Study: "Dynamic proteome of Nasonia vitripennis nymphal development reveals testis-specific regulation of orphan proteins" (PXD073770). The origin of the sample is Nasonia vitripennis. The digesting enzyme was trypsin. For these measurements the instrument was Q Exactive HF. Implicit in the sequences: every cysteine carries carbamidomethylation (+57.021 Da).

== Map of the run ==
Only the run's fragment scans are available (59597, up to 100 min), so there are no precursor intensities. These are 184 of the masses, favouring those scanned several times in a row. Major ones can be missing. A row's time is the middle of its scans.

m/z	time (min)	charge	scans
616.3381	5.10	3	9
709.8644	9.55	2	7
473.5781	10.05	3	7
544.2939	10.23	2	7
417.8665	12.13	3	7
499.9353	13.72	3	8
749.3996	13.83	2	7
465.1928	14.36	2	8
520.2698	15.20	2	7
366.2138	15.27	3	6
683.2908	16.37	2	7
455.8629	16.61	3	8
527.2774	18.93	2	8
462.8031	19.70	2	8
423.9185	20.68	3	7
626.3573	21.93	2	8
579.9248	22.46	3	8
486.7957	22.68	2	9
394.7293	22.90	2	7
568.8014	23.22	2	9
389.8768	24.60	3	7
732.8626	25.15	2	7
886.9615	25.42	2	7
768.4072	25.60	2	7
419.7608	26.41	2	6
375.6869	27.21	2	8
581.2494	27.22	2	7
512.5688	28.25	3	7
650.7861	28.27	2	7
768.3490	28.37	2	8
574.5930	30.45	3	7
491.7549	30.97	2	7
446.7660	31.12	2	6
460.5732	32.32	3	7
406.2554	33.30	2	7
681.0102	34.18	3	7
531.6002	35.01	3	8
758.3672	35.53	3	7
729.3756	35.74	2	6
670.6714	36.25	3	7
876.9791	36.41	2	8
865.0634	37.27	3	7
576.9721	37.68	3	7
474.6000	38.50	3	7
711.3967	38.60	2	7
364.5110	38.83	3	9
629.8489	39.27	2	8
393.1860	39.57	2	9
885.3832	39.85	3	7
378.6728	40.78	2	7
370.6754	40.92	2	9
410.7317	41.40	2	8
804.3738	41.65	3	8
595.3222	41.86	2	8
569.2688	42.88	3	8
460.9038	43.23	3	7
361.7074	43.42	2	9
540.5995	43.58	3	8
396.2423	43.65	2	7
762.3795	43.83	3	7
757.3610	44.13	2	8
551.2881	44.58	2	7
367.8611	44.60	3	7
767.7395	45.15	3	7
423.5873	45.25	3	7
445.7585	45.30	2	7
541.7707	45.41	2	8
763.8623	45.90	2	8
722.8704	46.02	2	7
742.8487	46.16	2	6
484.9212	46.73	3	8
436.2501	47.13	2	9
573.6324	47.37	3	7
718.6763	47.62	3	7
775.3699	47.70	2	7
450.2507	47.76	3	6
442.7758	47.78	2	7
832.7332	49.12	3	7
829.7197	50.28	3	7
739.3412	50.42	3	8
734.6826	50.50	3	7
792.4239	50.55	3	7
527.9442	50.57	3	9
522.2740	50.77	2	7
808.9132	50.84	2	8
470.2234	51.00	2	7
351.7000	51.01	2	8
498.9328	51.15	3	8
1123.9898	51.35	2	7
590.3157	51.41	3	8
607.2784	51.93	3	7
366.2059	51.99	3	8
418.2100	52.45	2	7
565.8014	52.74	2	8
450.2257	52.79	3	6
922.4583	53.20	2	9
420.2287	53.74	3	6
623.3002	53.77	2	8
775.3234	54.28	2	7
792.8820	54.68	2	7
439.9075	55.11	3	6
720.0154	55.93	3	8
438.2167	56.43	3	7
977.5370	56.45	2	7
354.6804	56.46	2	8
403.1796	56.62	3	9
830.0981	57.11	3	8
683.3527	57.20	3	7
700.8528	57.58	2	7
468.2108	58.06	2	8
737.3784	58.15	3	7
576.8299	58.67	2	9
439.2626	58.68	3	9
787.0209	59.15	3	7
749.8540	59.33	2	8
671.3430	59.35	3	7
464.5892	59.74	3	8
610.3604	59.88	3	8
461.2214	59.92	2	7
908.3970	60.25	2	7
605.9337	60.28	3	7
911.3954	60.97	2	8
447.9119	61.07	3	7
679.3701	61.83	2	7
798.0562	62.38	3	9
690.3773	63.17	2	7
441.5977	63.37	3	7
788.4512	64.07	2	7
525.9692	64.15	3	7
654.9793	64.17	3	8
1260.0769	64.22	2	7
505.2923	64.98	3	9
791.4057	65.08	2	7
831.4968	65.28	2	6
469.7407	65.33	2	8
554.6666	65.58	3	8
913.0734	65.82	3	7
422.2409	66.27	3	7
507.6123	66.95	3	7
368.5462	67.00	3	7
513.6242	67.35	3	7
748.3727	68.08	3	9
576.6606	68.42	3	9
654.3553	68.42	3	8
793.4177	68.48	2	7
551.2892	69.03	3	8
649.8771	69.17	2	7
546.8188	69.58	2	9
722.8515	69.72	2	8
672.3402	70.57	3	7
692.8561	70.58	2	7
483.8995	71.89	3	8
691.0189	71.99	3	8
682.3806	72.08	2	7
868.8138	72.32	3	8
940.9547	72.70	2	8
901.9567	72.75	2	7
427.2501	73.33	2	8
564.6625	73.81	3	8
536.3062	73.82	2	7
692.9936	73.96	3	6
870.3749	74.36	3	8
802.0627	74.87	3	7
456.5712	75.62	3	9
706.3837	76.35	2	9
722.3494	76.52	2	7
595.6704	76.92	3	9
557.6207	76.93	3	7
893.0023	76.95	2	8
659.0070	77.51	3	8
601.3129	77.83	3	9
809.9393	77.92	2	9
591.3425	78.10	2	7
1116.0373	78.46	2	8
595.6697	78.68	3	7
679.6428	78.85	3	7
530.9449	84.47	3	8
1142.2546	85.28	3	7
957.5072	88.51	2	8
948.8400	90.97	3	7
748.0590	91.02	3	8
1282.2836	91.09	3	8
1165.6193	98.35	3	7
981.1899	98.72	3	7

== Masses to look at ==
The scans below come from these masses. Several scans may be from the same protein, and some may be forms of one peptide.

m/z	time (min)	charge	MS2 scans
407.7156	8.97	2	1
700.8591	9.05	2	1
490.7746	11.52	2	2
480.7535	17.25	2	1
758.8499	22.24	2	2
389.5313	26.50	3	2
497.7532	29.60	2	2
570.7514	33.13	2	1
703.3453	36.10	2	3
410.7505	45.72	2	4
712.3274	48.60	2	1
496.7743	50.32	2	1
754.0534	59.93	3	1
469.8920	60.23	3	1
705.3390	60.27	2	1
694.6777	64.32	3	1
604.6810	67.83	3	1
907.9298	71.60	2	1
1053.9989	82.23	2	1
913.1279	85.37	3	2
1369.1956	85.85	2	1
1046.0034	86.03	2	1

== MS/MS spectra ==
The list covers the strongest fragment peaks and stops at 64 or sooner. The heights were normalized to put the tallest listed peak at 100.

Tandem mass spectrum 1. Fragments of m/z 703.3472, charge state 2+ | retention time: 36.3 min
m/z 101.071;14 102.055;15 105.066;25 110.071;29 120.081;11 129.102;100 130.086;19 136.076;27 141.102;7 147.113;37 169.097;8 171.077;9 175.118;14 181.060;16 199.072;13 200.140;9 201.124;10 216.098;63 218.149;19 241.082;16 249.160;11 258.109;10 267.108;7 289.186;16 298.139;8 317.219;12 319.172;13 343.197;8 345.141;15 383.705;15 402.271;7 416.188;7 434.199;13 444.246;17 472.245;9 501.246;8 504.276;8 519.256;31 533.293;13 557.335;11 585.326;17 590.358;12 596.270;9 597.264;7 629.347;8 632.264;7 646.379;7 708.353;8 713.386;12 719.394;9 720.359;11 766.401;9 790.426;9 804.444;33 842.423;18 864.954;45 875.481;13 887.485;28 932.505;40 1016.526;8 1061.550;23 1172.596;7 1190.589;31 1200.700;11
First choice: SQEEGAGTITDGIK - almost certain, 99%
Interpreted peaks: 101.07 imm(Q), 102.06 imm(E), 129.10 y1-H2O, 130.09 y1-NH3, 147.11 y1, 199.07 b2-NH3, 216.10 b2, 258.11 int. EGA, 317.22 y3, 343.20 int. AGTI, 345.14 b3, 533.29 y5, 629.35 y6-NH3, 646.38 y6, 804.44 y8, 875.48 y9, 932.51 y10, 1061.55 y11, 1190.59 y12

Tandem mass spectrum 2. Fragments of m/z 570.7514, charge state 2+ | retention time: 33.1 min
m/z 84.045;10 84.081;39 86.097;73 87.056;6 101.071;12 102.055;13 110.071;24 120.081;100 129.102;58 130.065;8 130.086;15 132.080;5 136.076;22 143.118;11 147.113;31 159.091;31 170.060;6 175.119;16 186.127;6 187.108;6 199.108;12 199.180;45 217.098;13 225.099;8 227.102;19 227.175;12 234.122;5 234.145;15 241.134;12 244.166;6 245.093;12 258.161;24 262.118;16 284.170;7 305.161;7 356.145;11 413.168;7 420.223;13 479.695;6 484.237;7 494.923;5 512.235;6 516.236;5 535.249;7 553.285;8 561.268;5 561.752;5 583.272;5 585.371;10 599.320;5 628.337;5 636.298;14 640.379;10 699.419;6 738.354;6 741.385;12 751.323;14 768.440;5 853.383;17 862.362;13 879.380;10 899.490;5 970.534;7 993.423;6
First choice: FNQDTDWSK - almost certain, 99%
Interpreted peaks: 84.05 imm(Q-NH3), 84.08 imm(K-NH3), 87.06 imm(N), 101.07 imm(Q), 120.08 imm(F), 129.10 y1-H2O, 130.09 y1-NH3, 147.11 y1, 159.09 imm(W), 234.12 a2, 234.15 y2, 245.09 b2-NH3, 262.12 b2, 420.22 y3, 535.25 y4, 636.30 y5, 751.32 y6, 862.36 y7-NH3, 879.38 y7, 993.42 y8

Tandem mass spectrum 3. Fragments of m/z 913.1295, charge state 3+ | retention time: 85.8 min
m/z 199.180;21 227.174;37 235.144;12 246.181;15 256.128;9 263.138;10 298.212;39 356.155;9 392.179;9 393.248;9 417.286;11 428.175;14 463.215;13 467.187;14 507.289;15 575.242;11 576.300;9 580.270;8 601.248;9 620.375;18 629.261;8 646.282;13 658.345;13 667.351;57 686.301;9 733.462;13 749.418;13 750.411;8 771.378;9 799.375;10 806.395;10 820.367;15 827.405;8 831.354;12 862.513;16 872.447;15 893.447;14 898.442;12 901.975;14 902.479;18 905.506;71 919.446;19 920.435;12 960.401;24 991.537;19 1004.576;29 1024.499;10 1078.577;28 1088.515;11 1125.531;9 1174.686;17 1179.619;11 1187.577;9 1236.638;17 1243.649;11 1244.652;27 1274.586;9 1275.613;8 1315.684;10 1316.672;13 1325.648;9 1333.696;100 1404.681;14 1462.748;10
First choice: ILAFPSNEFAGQEPGTSEEILNFVK - almost certain, 99%
Interpreted peaks: 199.18 a2, 227.17 b2, 246.18 y2, 256.13 int. PGT, 298.21 b3, 393.25 y3, 428.18 int. PSNE, 507.29 y4, 575.24 int. PSNEF, 601.25 int. PGTSEE, 620.38 y5, 646.28 int. PSNEFA, 658.35 y12-H2O^2+, 667.35 y12^2+, 733.46 y6, 862.51 y7, 872.45 b8, 991.54 y8, 1078.58 y9, 1179.62 y10, 1236.64 y11, 1275.61 b12, 1315.68 y12-H2O, 1316.67 y12-NH3, 1333.70 y12, 1404.68 b13, 1462.75 y13

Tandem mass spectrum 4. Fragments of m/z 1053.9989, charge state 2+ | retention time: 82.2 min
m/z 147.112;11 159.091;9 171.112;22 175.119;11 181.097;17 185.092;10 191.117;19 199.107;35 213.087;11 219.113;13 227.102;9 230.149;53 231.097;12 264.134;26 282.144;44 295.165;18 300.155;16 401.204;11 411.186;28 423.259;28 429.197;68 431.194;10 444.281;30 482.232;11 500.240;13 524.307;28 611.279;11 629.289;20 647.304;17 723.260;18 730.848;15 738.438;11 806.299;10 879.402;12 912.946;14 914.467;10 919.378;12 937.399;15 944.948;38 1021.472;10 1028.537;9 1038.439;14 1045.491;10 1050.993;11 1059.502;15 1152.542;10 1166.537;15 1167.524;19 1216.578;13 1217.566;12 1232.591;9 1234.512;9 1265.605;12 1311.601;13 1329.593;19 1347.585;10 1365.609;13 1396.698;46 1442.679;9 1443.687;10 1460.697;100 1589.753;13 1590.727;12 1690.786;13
First choice: FAPTTEPFSM[Oxidation]EDTITKYL - almost certain, 99%
Interpreted peaks: 191.12 a2, 219.11 b2, 282.14 int. PTT-H2O, 295.17 y2, 300.16 int. PTT, 423.26 y3, 429.20 int. PTTE, 444.28 int. TITK, 524.31 y4, 629.29 b6-H2O, 647.30 b6, 723.26 int. PFSM[Oxidation]ED, 730.85 y12^2+, 738.44 y6, 912.95 y16-CH4SO^2+, 944.95 y16^2+, 1045.49 p-NH3^2+, 1216.58 y10, 1396.70 y12-CH4SO, 1442.68 y12-H2O, 1443.69 y12-NH3, 1460.70 y12, 1589.75 y13, 1690.79 y14

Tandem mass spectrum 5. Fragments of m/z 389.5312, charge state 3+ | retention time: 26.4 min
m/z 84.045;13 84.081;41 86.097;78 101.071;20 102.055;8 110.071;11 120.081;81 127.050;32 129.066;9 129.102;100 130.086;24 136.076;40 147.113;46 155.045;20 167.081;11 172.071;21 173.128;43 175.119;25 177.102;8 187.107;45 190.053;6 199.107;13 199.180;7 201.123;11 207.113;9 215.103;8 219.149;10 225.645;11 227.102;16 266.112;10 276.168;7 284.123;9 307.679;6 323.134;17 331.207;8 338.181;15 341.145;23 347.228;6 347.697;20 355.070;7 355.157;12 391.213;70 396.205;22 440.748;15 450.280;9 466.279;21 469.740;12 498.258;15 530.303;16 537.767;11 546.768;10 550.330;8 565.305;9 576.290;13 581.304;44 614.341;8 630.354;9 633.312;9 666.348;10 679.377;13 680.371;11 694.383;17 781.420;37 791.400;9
First choice: GNDVSLDKYR - almost certain, 99%
Interpreted peaks: 84.08 imm(K-NH3), 86.10 imm(L/I), 136.08 imm(Y), 155.05 b2-NH3, 172.07 b2, 175.12 y1, 338.18 y2, 347.70 y5^2+, 391.21 y6^2+, 440.75 y7^2+, 466.28 y3, 498.26 y8^2+, 546.77 y9-NH3^2+, 581.30 y4, 694.38 y5, 781.42 y6

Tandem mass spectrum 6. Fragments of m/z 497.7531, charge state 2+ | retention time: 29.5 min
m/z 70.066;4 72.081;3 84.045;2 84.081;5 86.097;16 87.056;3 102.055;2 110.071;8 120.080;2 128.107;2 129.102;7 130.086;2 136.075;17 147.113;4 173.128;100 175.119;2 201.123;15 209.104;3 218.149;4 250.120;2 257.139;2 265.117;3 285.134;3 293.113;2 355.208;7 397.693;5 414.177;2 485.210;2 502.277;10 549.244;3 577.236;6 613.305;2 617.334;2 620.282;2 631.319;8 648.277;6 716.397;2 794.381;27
First choice: SIYEFHAK - almost certain, 99%
Interpreted peaks: 84.05 imm(E-H2O), 84.08 imm(K-NH3), 86.10 imm(L/I), 102.06 imm(E), 110.07 imm(H), 120.08 imm(F), 129.10 y1-H2O, 130.09 y1-NH3, 136.08 imm(Y), 147.11 y1, 173.13 a2, 201.12 b2, 209.10 int. HA, 218.15 y2, 257.14 int. FH-CO, 265.12 int. YE-CO, 285.13 int. FH, 293.11 int. YE, 355.21 y3, 397.69 y6^2+, 414.18 int. EFH, 485.21 int. EFHA, 502.28 y4, 577.24 int. YEFH, 613.31 y5-H2O, 631.32 y5, 794.38 y6

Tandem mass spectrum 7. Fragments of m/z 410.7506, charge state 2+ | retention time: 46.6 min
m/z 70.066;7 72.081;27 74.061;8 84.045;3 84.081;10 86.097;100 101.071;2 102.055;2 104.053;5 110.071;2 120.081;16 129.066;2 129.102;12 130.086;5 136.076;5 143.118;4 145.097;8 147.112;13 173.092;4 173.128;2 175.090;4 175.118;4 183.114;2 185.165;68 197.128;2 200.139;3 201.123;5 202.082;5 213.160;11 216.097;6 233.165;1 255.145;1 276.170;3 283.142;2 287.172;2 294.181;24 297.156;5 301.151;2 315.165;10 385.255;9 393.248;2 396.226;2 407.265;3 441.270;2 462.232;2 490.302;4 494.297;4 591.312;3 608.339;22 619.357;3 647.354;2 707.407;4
First choice: LVNSIFK - almost certain, 99%
Interpreted peaks: 72.08 imm(V), 84.08 imm(K-NH3), 86.10 imm(L/I), 120.08 imm(F), 129.10 y1-H2O, 130.09 y1-NH3, 147.11 y1, 173.13 int. SI-CO, 183.11 int. SI-H2O, 185.17 a2, 201.12 int. SI, 202.08 int. NS, 213.16 b2, 276.17 y2-H2O, 294.18 y2, 297.16 int. NSI-H2O, 301.15 int. VNS, 315.17 int. NSI, 396.23 b4-H2O, 407.27 y3, 462.23 int. NSIF, 494.30 y4, 591.31 y5-NH3, 608.34 y5, 707.41 y6

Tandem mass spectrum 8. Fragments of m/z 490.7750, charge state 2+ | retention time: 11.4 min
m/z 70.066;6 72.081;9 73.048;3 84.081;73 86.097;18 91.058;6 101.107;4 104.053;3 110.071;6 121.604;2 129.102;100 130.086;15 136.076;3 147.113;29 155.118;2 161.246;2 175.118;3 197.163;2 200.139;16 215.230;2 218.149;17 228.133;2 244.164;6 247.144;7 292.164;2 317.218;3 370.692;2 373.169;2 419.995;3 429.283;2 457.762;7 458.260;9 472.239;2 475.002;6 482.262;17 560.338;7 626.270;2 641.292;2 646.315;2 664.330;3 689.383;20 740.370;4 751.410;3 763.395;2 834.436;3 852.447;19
First choice: KYEATAVAK - almost certain, 99%
Interpreted peaks: 72.08 imm(V), 84.08 imm(K-NH3), 101.11 a1, 129.10 y1-H2O, 130.09 y1-NH3, 136.08 imm(Y), 147.11 y1, 200.14 y2-H2O, 218.15 y2, 292.16 b2, 317.22 y3, 373.17 int. EATA, 482.26 p-NH3^2+, 560.34 y6, 646.32 b6-H2O, 664.33 b6, 689.38 y7, 763.40 b7, 834.44 b8, 852.45 y8

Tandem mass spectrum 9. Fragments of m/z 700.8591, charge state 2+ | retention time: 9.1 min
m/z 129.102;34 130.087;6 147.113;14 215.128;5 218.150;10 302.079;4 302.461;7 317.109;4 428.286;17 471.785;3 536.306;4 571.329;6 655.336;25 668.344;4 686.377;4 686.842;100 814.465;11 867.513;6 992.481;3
First choice: none found

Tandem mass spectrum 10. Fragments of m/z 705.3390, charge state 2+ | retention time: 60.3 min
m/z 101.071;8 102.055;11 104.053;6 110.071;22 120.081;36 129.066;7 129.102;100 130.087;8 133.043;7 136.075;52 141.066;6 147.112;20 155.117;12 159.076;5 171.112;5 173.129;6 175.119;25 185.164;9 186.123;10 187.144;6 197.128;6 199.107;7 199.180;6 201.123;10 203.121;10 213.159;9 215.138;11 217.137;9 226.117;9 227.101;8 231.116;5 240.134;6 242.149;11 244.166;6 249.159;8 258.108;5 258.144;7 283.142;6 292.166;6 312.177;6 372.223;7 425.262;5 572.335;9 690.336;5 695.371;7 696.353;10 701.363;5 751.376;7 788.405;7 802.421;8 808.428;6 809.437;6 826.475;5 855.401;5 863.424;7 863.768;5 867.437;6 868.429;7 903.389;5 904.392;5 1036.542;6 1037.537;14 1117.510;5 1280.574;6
First choice: KYNVSFDMFEK as its M+2 isotope - more likely than not, 65%
Interpreted peaks: 102.06 imm(E), 104.05 imm(M), 120.08 imm(F), 129.10 y1-H2O, 130.09 y1-NH3, 136.08 imm(Y), 147.11 y1, 258.14 y2-H2O, 292.17 b2, 903.39 y7, 904.39 y7 iso1

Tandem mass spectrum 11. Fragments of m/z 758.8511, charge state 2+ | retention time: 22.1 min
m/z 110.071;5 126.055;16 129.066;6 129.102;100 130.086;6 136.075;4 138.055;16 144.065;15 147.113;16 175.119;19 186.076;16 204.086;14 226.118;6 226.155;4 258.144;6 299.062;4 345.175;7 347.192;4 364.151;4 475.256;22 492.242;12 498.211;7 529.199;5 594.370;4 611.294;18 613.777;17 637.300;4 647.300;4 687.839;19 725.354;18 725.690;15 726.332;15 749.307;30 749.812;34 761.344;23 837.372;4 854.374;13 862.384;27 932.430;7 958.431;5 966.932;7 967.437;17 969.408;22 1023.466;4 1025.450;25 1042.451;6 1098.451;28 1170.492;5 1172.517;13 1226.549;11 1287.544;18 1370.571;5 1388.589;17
First choice: KTDFYTGGGDGAAEK - almost certain, 99%
Interpreted peaks: 129.10 y1-H2O, 130.09 y1-NH3, 136.08 imm(Y), 147.11 y1, 258.14 y2-H2O, 345.18 b3, 347.19 y3, 364.15 int. TDF, 475.26 y5, 492.24 b4, 637.30 b5-H2O, 647.30 y7, 761.34 y9, 862.38 y10, 1025.45 y11, 1042.45 b10, 1170.49 b12, 1172.52 y12, 1287.54 y13, 1370.57 b14, 1388.59 y14
Probably co-isolated: ECKEDQDLCYR (2+), giving 175.12 y1, 498.21 y3, 611.29 y4, 854.37 y6, 969.41 y7, 1098.45 y8, 1226.55 y9

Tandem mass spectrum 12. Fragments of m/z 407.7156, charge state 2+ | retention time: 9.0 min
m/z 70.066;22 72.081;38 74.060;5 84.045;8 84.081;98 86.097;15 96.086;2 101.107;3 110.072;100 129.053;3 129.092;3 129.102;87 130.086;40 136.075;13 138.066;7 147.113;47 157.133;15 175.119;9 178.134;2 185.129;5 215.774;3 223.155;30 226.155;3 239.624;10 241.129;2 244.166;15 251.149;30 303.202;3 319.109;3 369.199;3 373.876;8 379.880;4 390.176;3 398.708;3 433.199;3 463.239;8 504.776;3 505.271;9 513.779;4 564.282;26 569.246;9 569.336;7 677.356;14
First choice: HLTCGVK - almost certain, 99%
Interpreted peaks: 72.08 imm(V), 74.06 imm(T), 84.08 imm(K-NH3), 86.10 imm(L/I), 101.11 imm(K), 110.07 imm(H), 129.10 y1-H2O, 130.09 y1-NH3, 147.11 y1, 223.16 a2, 251.15 b2, 303.20 y3, 319.11 int. TCG, 398.71 p-H2O^2+, 463.24 y4, 564.28 y5, 569.25 b5, 677.36 y6

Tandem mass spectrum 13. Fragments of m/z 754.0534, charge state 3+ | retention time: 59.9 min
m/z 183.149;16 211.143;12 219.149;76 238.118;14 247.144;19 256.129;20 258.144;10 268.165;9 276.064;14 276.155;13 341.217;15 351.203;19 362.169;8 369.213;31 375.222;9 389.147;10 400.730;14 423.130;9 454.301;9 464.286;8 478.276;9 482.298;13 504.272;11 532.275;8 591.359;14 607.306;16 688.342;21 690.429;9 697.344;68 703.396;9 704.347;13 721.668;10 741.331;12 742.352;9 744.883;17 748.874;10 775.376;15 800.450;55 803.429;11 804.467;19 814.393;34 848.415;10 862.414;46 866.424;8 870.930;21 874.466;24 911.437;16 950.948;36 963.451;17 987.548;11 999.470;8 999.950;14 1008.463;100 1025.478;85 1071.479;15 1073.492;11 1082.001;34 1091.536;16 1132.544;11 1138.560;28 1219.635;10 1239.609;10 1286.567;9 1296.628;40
First choice: GHVAIIVNVASQCGLTDTNYK - highly likely, 90%
Interpreted peaks: 362.17 y6-H2O^2+, 478.28 b5, 591.36 b6, 690.43 b7, 741.33 y6, 804.47 b8, 911.44 y8, 1071.48 y9, 1286.57 y11
Probably co-isolated: LPGTIYSAAEEVEK (2+), giving 211.14 b2, 268.17 b3, 276.16 y2, 369.21 b4, 375.22 y3, 482.30 b5, 704.35 y6, 775.38 y7, 803.43 b8, 862.41 y8, 874.47 b9, 1025.48 y9, 1132.54 b11, 1138.56 y10, 1239.61 y11, 1296.63 y12

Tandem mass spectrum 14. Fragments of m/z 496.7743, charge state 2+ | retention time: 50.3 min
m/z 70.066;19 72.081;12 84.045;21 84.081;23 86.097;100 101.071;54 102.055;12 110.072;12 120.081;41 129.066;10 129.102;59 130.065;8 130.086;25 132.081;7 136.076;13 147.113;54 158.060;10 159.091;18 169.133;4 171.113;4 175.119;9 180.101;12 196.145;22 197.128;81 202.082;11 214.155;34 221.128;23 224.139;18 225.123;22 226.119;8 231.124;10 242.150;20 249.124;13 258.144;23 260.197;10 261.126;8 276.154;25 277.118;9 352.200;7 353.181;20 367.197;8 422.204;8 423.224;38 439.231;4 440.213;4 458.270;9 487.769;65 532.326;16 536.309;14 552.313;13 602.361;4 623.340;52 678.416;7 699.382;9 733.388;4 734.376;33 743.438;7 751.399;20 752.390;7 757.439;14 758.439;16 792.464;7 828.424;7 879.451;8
First choice: QLQSLFEK - almost certain, 99%
Interpreted peaks: 84.05 imm(E-H2O), 84.08 imm(K-NH3), 86.10 imm(L/I), 101.07 a1, 102.06 imm(E), 120.08 imm(F), 129.10 y1-H2O, 130.09 y1-NH3, 147.11 y1, 214.16 a2, 224.14 b2-H2O, 225.12 b2-NH3, 242.15 b2, 249.12 int. FE-CO, 258.14 y2-H2O, 276.15 y2, 277.12 int. FE, 352.20 b3-H2O, 353.18 b3-NH3, 367.20 y6-H2O^2+, 423.22 y3, 439.23 b4-H2O, 440.21 b4-NH3, 487.77 p-H2O^2+, 536.31 y4, 552.31 b5-H2O, 623.34 y5, 699.38 b6-H2O, 733.39 y6-H2O, 734.38 y6-NH3, 751.40 y6, 828.42 b7-H2O

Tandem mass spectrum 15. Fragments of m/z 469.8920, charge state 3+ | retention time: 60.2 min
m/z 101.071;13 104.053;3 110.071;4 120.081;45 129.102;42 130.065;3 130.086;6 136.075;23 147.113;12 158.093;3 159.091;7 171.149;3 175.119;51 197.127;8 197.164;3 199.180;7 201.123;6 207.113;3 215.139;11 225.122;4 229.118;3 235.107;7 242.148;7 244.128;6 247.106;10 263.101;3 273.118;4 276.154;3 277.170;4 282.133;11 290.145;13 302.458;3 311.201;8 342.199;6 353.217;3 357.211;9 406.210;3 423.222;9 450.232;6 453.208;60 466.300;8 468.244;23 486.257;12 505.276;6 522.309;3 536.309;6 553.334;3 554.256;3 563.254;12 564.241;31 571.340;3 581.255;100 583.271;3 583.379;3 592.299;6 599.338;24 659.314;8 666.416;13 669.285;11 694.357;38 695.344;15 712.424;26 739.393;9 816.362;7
First choice: KYNVSFDMFEK - almost certain, 99%
Interpreted peaks: 104.05 imm(M), 120.08 imm(F), 129.10 y1-H2O, 130.09 y1-NH3, 136.08 imm(Y), 147.11 y1, 276.15 y2, 406.21 b3, 423.22 y3, 505.28 b4, 554.26 y4, 592.30 b5, 669.29 y5, 816.36 y6

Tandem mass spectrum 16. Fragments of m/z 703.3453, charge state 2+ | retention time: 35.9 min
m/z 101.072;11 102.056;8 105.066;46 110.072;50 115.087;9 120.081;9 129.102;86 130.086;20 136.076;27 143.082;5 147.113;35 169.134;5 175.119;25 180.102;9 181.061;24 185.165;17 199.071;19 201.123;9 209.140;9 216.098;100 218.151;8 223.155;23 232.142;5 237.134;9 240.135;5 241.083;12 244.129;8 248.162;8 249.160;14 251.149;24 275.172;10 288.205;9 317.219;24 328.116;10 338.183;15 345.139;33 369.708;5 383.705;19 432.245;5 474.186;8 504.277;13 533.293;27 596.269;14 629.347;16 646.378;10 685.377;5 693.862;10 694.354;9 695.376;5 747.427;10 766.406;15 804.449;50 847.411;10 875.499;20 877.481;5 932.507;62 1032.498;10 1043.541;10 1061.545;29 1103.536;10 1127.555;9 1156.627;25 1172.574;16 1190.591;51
The same precursor as scan 1 and at about the same time. Recurring here: scan 1's y1, y3, y5, y6, y8, y10, y11 and y12.
First choice: SQEEGAGTITDGIK - almost certain, 99%
Interpreted peaks: 101.07 imm(Q), 102.06 imm(E), 129.10 y1-H2O, 130.09 y1-NH3, 147.11 y1, 199.07 b2-NH3, 216.10 b2, 317.22 y3, 328.12 b3-NH3, 345.14 b3, 432.25 y4, 474.19 b4, 533.29 y5, 629.35 y6-NH3, 646.38 y6, 747.43 y7, 804.45 y8, 932.51 y10, 1043.54 y11-H2O, 1061.55 y11, 1172.57 y12-H2O, 1190.59 y12

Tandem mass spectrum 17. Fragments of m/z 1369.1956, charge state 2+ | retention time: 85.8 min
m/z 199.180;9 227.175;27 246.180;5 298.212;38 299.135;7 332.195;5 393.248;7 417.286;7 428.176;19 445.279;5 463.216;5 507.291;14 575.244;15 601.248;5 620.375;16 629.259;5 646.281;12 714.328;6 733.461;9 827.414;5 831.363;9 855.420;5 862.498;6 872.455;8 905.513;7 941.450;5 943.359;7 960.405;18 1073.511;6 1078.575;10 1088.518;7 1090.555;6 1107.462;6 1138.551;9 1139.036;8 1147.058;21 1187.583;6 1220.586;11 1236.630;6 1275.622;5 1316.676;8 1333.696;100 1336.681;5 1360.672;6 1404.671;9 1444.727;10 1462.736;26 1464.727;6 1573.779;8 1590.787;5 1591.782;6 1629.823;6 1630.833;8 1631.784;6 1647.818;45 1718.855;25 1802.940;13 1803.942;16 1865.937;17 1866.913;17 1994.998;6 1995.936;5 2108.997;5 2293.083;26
Same neutral mass as scan 3, in a different charge state and at about the same time. Shared peaks include that scan's y4, y5, y6, y7, y9, y11, y12 and y13.
First choice: ILAFPSNEFAGQEPGTSEEILNFVK - almost certain, 99%
Interpreted peaks: 199.18 a2, 227.18 b2, 246.18 y2, 298.21 b3, 299.14 int. PSN, 332.20 int. LAF, 393.25 y3, 417.29 a4, 428.18 int. PSNE, 445.28 b4, 507.29 y4, 575.24 int. PSNEF, 601.25 int. PGTSEE, 620.38 y5, 646.28 int. PSNEFA, 733.46 y6, 855.42 b8-NH3, 862.50 y7, 872.46 b8, 1078.58 y9, 1090.56 b10, 1138.55 y21-NH3^2+, 1147.06 y21^2+, 1220.59 y22^2+, 1236.63 y11, 1275.62 b12, 1316.68 y12-NH3, 1333.70 y12, 1360.67 p-NH3^2+, 1404.67 b13, 1444.73 y13-H2O, 1462.74 y13, 1573.78 y14-NH3, 1590.79 y14, 1591.78 y14 iso1, 1629.82 y15-H2O, 1630.83 y15-H2O iso1, 1647.82 y15, 1718.86 y16, 1865.94 y17, 2109.00 y19, 2293.08 y21

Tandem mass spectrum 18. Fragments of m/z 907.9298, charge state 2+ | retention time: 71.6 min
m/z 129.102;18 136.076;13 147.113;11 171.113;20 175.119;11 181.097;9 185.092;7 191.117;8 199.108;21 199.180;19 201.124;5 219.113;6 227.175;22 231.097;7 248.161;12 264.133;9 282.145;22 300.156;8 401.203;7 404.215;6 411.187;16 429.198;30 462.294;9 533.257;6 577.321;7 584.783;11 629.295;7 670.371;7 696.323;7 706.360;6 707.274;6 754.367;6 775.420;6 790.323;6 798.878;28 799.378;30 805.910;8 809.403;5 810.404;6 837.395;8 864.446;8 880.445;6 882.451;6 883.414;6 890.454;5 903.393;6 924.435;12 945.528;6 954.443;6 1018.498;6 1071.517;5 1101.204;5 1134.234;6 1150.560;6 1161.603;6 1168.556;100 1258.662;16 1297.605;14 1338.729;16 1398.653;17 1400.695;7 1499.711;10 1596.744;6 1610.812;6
Against scan 4, the neutral mass is about 292.14 Da lighter. Shared peaks include scan 4's b2. Shifted by that mass, divided by the ion's charge: scan 4's y10 to 924.44 (y8 here), y12 to 1168.56 (y10 here), y12^2+ to 584.78 (y10^2+ here), y13 to 1297.61 (y11 here), y14 to 1398.65 (y12 here).
First choice: FAPTTEPFSMEDTITK - almost certain, 99%
Interpreted peaks: 129.10 y1-H2O, 147.11 y1, 191.12 a2, 219.11 b2, 248.16 y2, 282.15 int. PTT-H2O, 300.16 int. PTT, 429.20 int. PTTE, 462.29 y4, 577.32 y5, 584.78 y10^2+, 629.30 b6-H2O, 706.36 y6, 707.27 int. PFSMED, 798.88 y14^2+, 799.38 y14^2+ iso1, 837.40 y7, 924.44 y8, 1071.52 y9, 1150.56 y10-H2O, 1168.56 y10, 1297.61 y11, 1398.65 y12, 1499.71 y13, 1596.74 y14

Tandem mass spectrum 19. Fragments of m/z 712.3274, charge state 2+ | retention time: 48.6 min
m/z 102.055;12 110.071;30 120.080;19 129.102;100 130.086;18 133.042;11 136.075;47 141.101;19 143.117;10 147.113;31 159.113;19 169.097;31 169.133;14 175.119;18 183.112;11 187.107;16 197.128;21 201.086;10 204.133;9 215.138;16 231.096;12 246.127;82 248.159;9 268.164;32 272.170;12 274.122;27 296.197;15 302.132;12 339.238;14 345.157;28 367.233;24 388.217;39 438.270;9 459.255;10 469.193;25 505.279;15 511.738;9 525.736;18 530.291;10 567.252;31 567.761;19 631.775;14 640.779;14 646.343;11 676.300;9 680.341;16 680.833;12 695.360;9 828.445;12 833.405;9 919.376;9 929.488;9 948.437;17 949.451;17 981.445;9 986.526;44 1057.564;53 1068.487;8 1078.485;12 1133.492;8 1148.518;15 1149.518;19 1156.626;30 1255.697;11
First choice: KYNVSFDM[Oxidation]FEK - highly likely, 90%
Interpreted peaks: 102.06 imm(E), 120.08 imm(F), 129.10 y1-H2O, 130.09 y1-NH3, 136.08 imm(Y), 147.11 y1, 505.28 b4, 919.38 y7, 1148.52 b9, 1149.52 b9 iso1

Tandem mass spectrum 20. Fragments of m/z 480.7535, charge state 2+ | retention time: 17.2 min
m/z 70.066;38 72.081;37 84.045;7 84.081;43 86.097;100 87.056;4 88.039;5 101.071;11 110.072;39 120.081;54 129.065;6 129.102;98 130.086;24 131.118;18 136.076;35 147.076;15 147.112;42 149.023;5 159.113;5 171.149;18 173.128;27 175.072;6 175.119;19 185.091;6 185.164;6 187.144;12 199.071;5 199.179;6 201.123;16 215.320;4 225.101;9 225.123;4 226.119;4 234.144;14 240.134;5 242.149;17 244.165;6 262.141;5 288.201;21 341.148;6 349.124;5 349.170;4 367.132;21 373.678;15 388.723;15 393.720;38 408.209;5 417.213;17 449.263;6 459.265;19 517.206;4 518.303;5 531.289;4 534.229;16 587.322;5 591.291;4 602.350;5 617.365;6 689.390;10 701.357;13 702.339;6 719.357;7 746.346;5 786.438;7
First choice: LQQELDSK - highly likely, 95%
Interpreted peaks: 84.05 imm(E-H2O), 84.08 imm(K-NH3), 86.10 imm(L/I), 88.04 imm(D), 101.07 imm(Q), 129.10 y1-H2O, 130.09 y1-NH3, 147.11 y1, 225.12 b2-NH3, 234.14 y2, 242.15 b2, 349.17 y3, 591.29 y5, 719.36 y6

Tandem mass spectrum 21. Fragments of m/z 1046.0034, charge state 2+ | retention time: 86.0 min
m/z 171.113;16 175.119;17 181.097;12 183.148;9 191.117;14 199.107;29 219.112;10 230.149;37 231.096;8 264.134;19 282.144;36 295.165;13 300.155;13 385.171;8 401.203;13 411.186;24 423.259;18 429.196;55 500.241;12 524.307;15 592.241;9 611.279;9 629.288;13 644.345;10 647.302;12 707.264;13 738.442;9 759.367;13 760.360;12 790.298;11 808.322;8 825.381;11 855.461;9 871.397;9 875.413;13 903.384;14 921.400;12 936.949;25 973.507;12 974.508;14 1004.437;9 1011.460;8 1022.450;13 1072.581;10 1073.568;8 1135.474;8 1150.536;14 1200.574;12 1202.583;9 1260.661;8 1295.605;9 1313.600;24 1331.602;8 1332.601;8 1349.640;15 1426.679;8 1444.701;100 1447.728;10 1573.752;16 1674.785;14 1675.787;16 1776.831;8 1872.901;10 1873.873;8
Compared with scan 4, this peptide measures about 15.99 Da lighter. The peaks in common include that scan's b2, b6, y2, y3, y4 and y6. Moved by the same mass, divided by the ion's charge: that scan's y10 to 1200.57, y12 to 1444.70, y13 to 1573.75, y14 to 1674.79, y16^2+ to 936.95.
First choice: FAPTTEPFSMEDTITKYL - almost certain, 99%
Interpreted peaks: 191.12 a2, 219.11 b2, 282.14 int. PTT-H2O, 295.17 y2, 300.16 int. PTT, 423.26 y3, 429.20 int. PTTE, 524.31 y4, 592.24 int. PFSME, 629.29 b6-H2O, 647.30 b6, 707.26 int. PFSMED, 738.44 y6, 936.95 y16^2+, 1200.57 y10, 1426.68 y12-H2O, 1444.70 y12, 1573.75 y13, 1674.79 y14, 1675.79 y14 iso1, 1872.90 y16

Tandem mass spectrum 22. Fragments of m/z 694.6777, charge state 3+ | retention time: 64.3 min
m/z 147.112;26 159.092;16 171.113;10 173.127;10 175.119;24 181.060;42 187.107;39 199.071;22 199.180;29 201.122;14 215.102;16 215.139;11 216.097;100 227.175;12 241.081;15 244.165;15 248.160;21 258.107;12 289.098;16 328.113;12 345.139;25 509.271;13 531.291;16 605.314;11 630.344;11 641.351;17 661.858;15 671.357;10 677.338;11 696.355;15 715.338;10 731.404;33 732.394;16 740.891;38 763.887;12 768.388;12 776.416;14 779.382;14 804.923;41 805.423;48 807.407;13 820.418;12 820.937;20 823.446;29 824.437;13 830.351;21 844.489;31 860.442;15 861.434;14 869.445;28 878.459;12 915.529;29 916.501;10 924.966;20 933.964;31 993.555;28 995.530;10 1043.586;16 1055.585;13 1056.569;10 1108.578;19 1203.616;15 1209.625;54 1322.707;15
Compared with scan 1, the neutral mass is about 676.33 Da heavier. Recurring here: scan 1's b2, b3 and y1. Shifted by that mass: scan 1's y3 to 993.56 (y8 here), y5 to 1209.63 (y10 here), y6 to 1322.71 (y11 here).
First choice: SQEEGAGTITDGIKWNFTK - almost certain, 99%
Interpreted peaks: 147.11 y1, 159.09 imm(W), 171.11 int. GI, 199.07 b2-NH3, 215.14 int. TI, 216.10 b2, 248.16 y2, 258.11 int. QE, 328.11 b3-NH3, 345.14 b3, 509.27 y4, 605.31 y10^2+, 661.86 y11^2+, 677.34 y5-H2O, 740.89 y13^2+, 776.42 y14^2+, 804.92 y15^2+, 805.42 y15^2+ iso1, 823.45 y6, 860.44 y16-H2O^2+, 869.45 y16^2+, 924.97 y17-H2O^2+, 933.96 y17^2+, 993.56 y8, 1108.58 y9, 1209.63 y10, 1322.71 y11

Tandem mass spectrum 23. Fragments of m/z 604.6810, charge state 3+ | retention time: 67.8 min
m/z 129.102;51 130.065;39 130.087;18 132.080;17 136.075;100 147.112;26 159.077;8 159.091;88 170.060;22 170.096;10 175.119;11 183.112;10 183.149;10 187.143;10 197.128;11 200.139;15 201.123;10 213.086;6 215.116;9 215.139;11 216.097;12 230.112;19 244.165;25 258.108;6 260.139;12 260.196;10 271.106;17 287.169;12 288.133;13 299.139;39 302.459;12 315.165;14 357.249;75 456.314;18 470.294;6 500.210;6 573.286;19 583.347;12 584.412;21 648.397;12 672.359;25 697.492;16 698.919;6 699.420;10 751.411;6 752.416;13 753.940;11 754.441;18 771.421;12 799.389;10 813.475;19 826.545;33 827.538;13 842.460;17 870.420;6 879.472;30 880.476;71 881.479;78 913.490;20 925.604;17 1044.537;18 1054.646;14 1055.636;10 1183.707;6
First choice: WTQTLQEVEIKVPLK - almost certain, 99%
Interpreted peaks: 129.10 y1-H2O, 130.09 y1-NH3, 147.11 y1, 159.09 imm(W), 260.14 a2, 260.20 y2, 288.13 b2, 357.25 y3, 456.31 y4, 470.29 int. VEIK, 500.21 b4-NH3, 583.35 y10-NH3^2+, 584.41 y5, 648.40 y11^2+, 697.49 y6, 698.92 y12^2+, 753.94 y13-H2O^2+, 754.44 y13-NH3^2+, 813.48 y14^2+, 826.55 y7, 925.60 y8, 1054.65 y9

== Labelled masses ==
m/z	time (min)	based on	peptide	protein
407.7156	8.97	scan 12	HLTCGVK	Nuclear migration protein nudC (A0A7M7IMM4)
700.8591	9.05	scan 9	no label	-
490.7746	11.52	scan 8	KYEATAVAK	Nuclear migration protein nudC (A0A7M7IMM4)
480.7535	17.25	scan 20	LQQELDSK	Nuclear migration protein nudC (A0A7M7IMM4)
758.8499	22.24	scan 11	KTDFYTGGGDGAAEK	Nuclear migration protein nudC (A0A7M7IMM4)
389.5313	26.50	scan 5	GNDVSLDKYR	Glutathione peroxidase (A0A7M7G8T9)
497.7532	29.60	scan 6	SIYEFHAK	Glutathione peroxidase (A0A7M7G8T9)
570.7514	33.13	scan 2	FNQDTDWSK	Glutathione peroxidase (A0A7M7G8T9)
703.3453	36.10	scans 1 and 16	SQEEGAGTITDGIK	Glutathione peroxidase (A0A7M7G8T9)
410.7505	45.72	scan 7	LVNSIFK	Nuclear migration protein nudC (A0A7M7IMM4)
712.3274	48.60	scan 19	KYNVSFDM[Oxidation]FEK	Glutathione peroxidase (A0A7M7G8T9)
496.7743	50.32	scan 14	QLQSLFEK	Glutathione peroxidase (A0A7M7G8T9)
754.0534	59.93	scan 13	GHVAIIVNVASQCGLTDTNYK	Glutathione peroxidase (A0A7M7G8T9)
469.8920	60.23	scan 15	KYNVSFDMFEK	Glutathione peroxidase (A0A7M7G8T9)
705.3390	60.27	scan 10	KYNVSFDMFEK as its M+2 isotope (uncertain)	Glutathione peroxidase (A0A7M7G8T9), if the peptide is right
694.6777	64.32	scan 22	SQEEGAGTITDGIKWNFTK	Glutathione peroxidase (A0A7M7G8T9)
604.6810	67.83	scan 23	WTQTLQEVEIKVPLK	Nuclear migration protein nudC (A0A7M7IMM4)
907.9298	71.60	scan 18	FAPTTEPFSMEDTITK	Glutathione peroxidase (A0A7M7G8T9)
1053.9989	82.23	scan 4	FAPTTEPFSM[Oxidation]EDTITKYL	Glutathione peroxidase (A0A7M7G8T9)
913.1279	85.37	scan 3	ILAFPSNEFAGQEPGTSEEILNFVK	Glutathione peroxidase (A0A7M7G8T9)
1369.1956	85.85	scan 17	ILAFPSNEFAGQEPGTSEEILNFVK	Glutathione peroxidase (A0A7M7G8T9)
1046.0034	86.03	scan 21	FAPTTEPFSMEDTITKYL	Glutathione peroxidase (A0A7M7G8T9)

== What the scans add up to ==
- Scans 1, 2, 3, 4, 5, 6, 13, 14, 15, 16, 17, 18, 19, 21 and 22: 11 peptides of Glutathione peroxidase (100114603, A0A7M7G8T9). These scans cover residues 38-46, 49-56, 60-98, 107-142, 159-177 and 190-207 of its 207 residues. Scan 10 may belong here too.
- Scans 7, 8, 11, 12, 20 and 23: 6 peptides of Nuclear migration protein nudC (100114153, A0A7M7IMM4). These scans cover residues 37-67, 117-124, 180-194 and 212-218 of its 337 residues.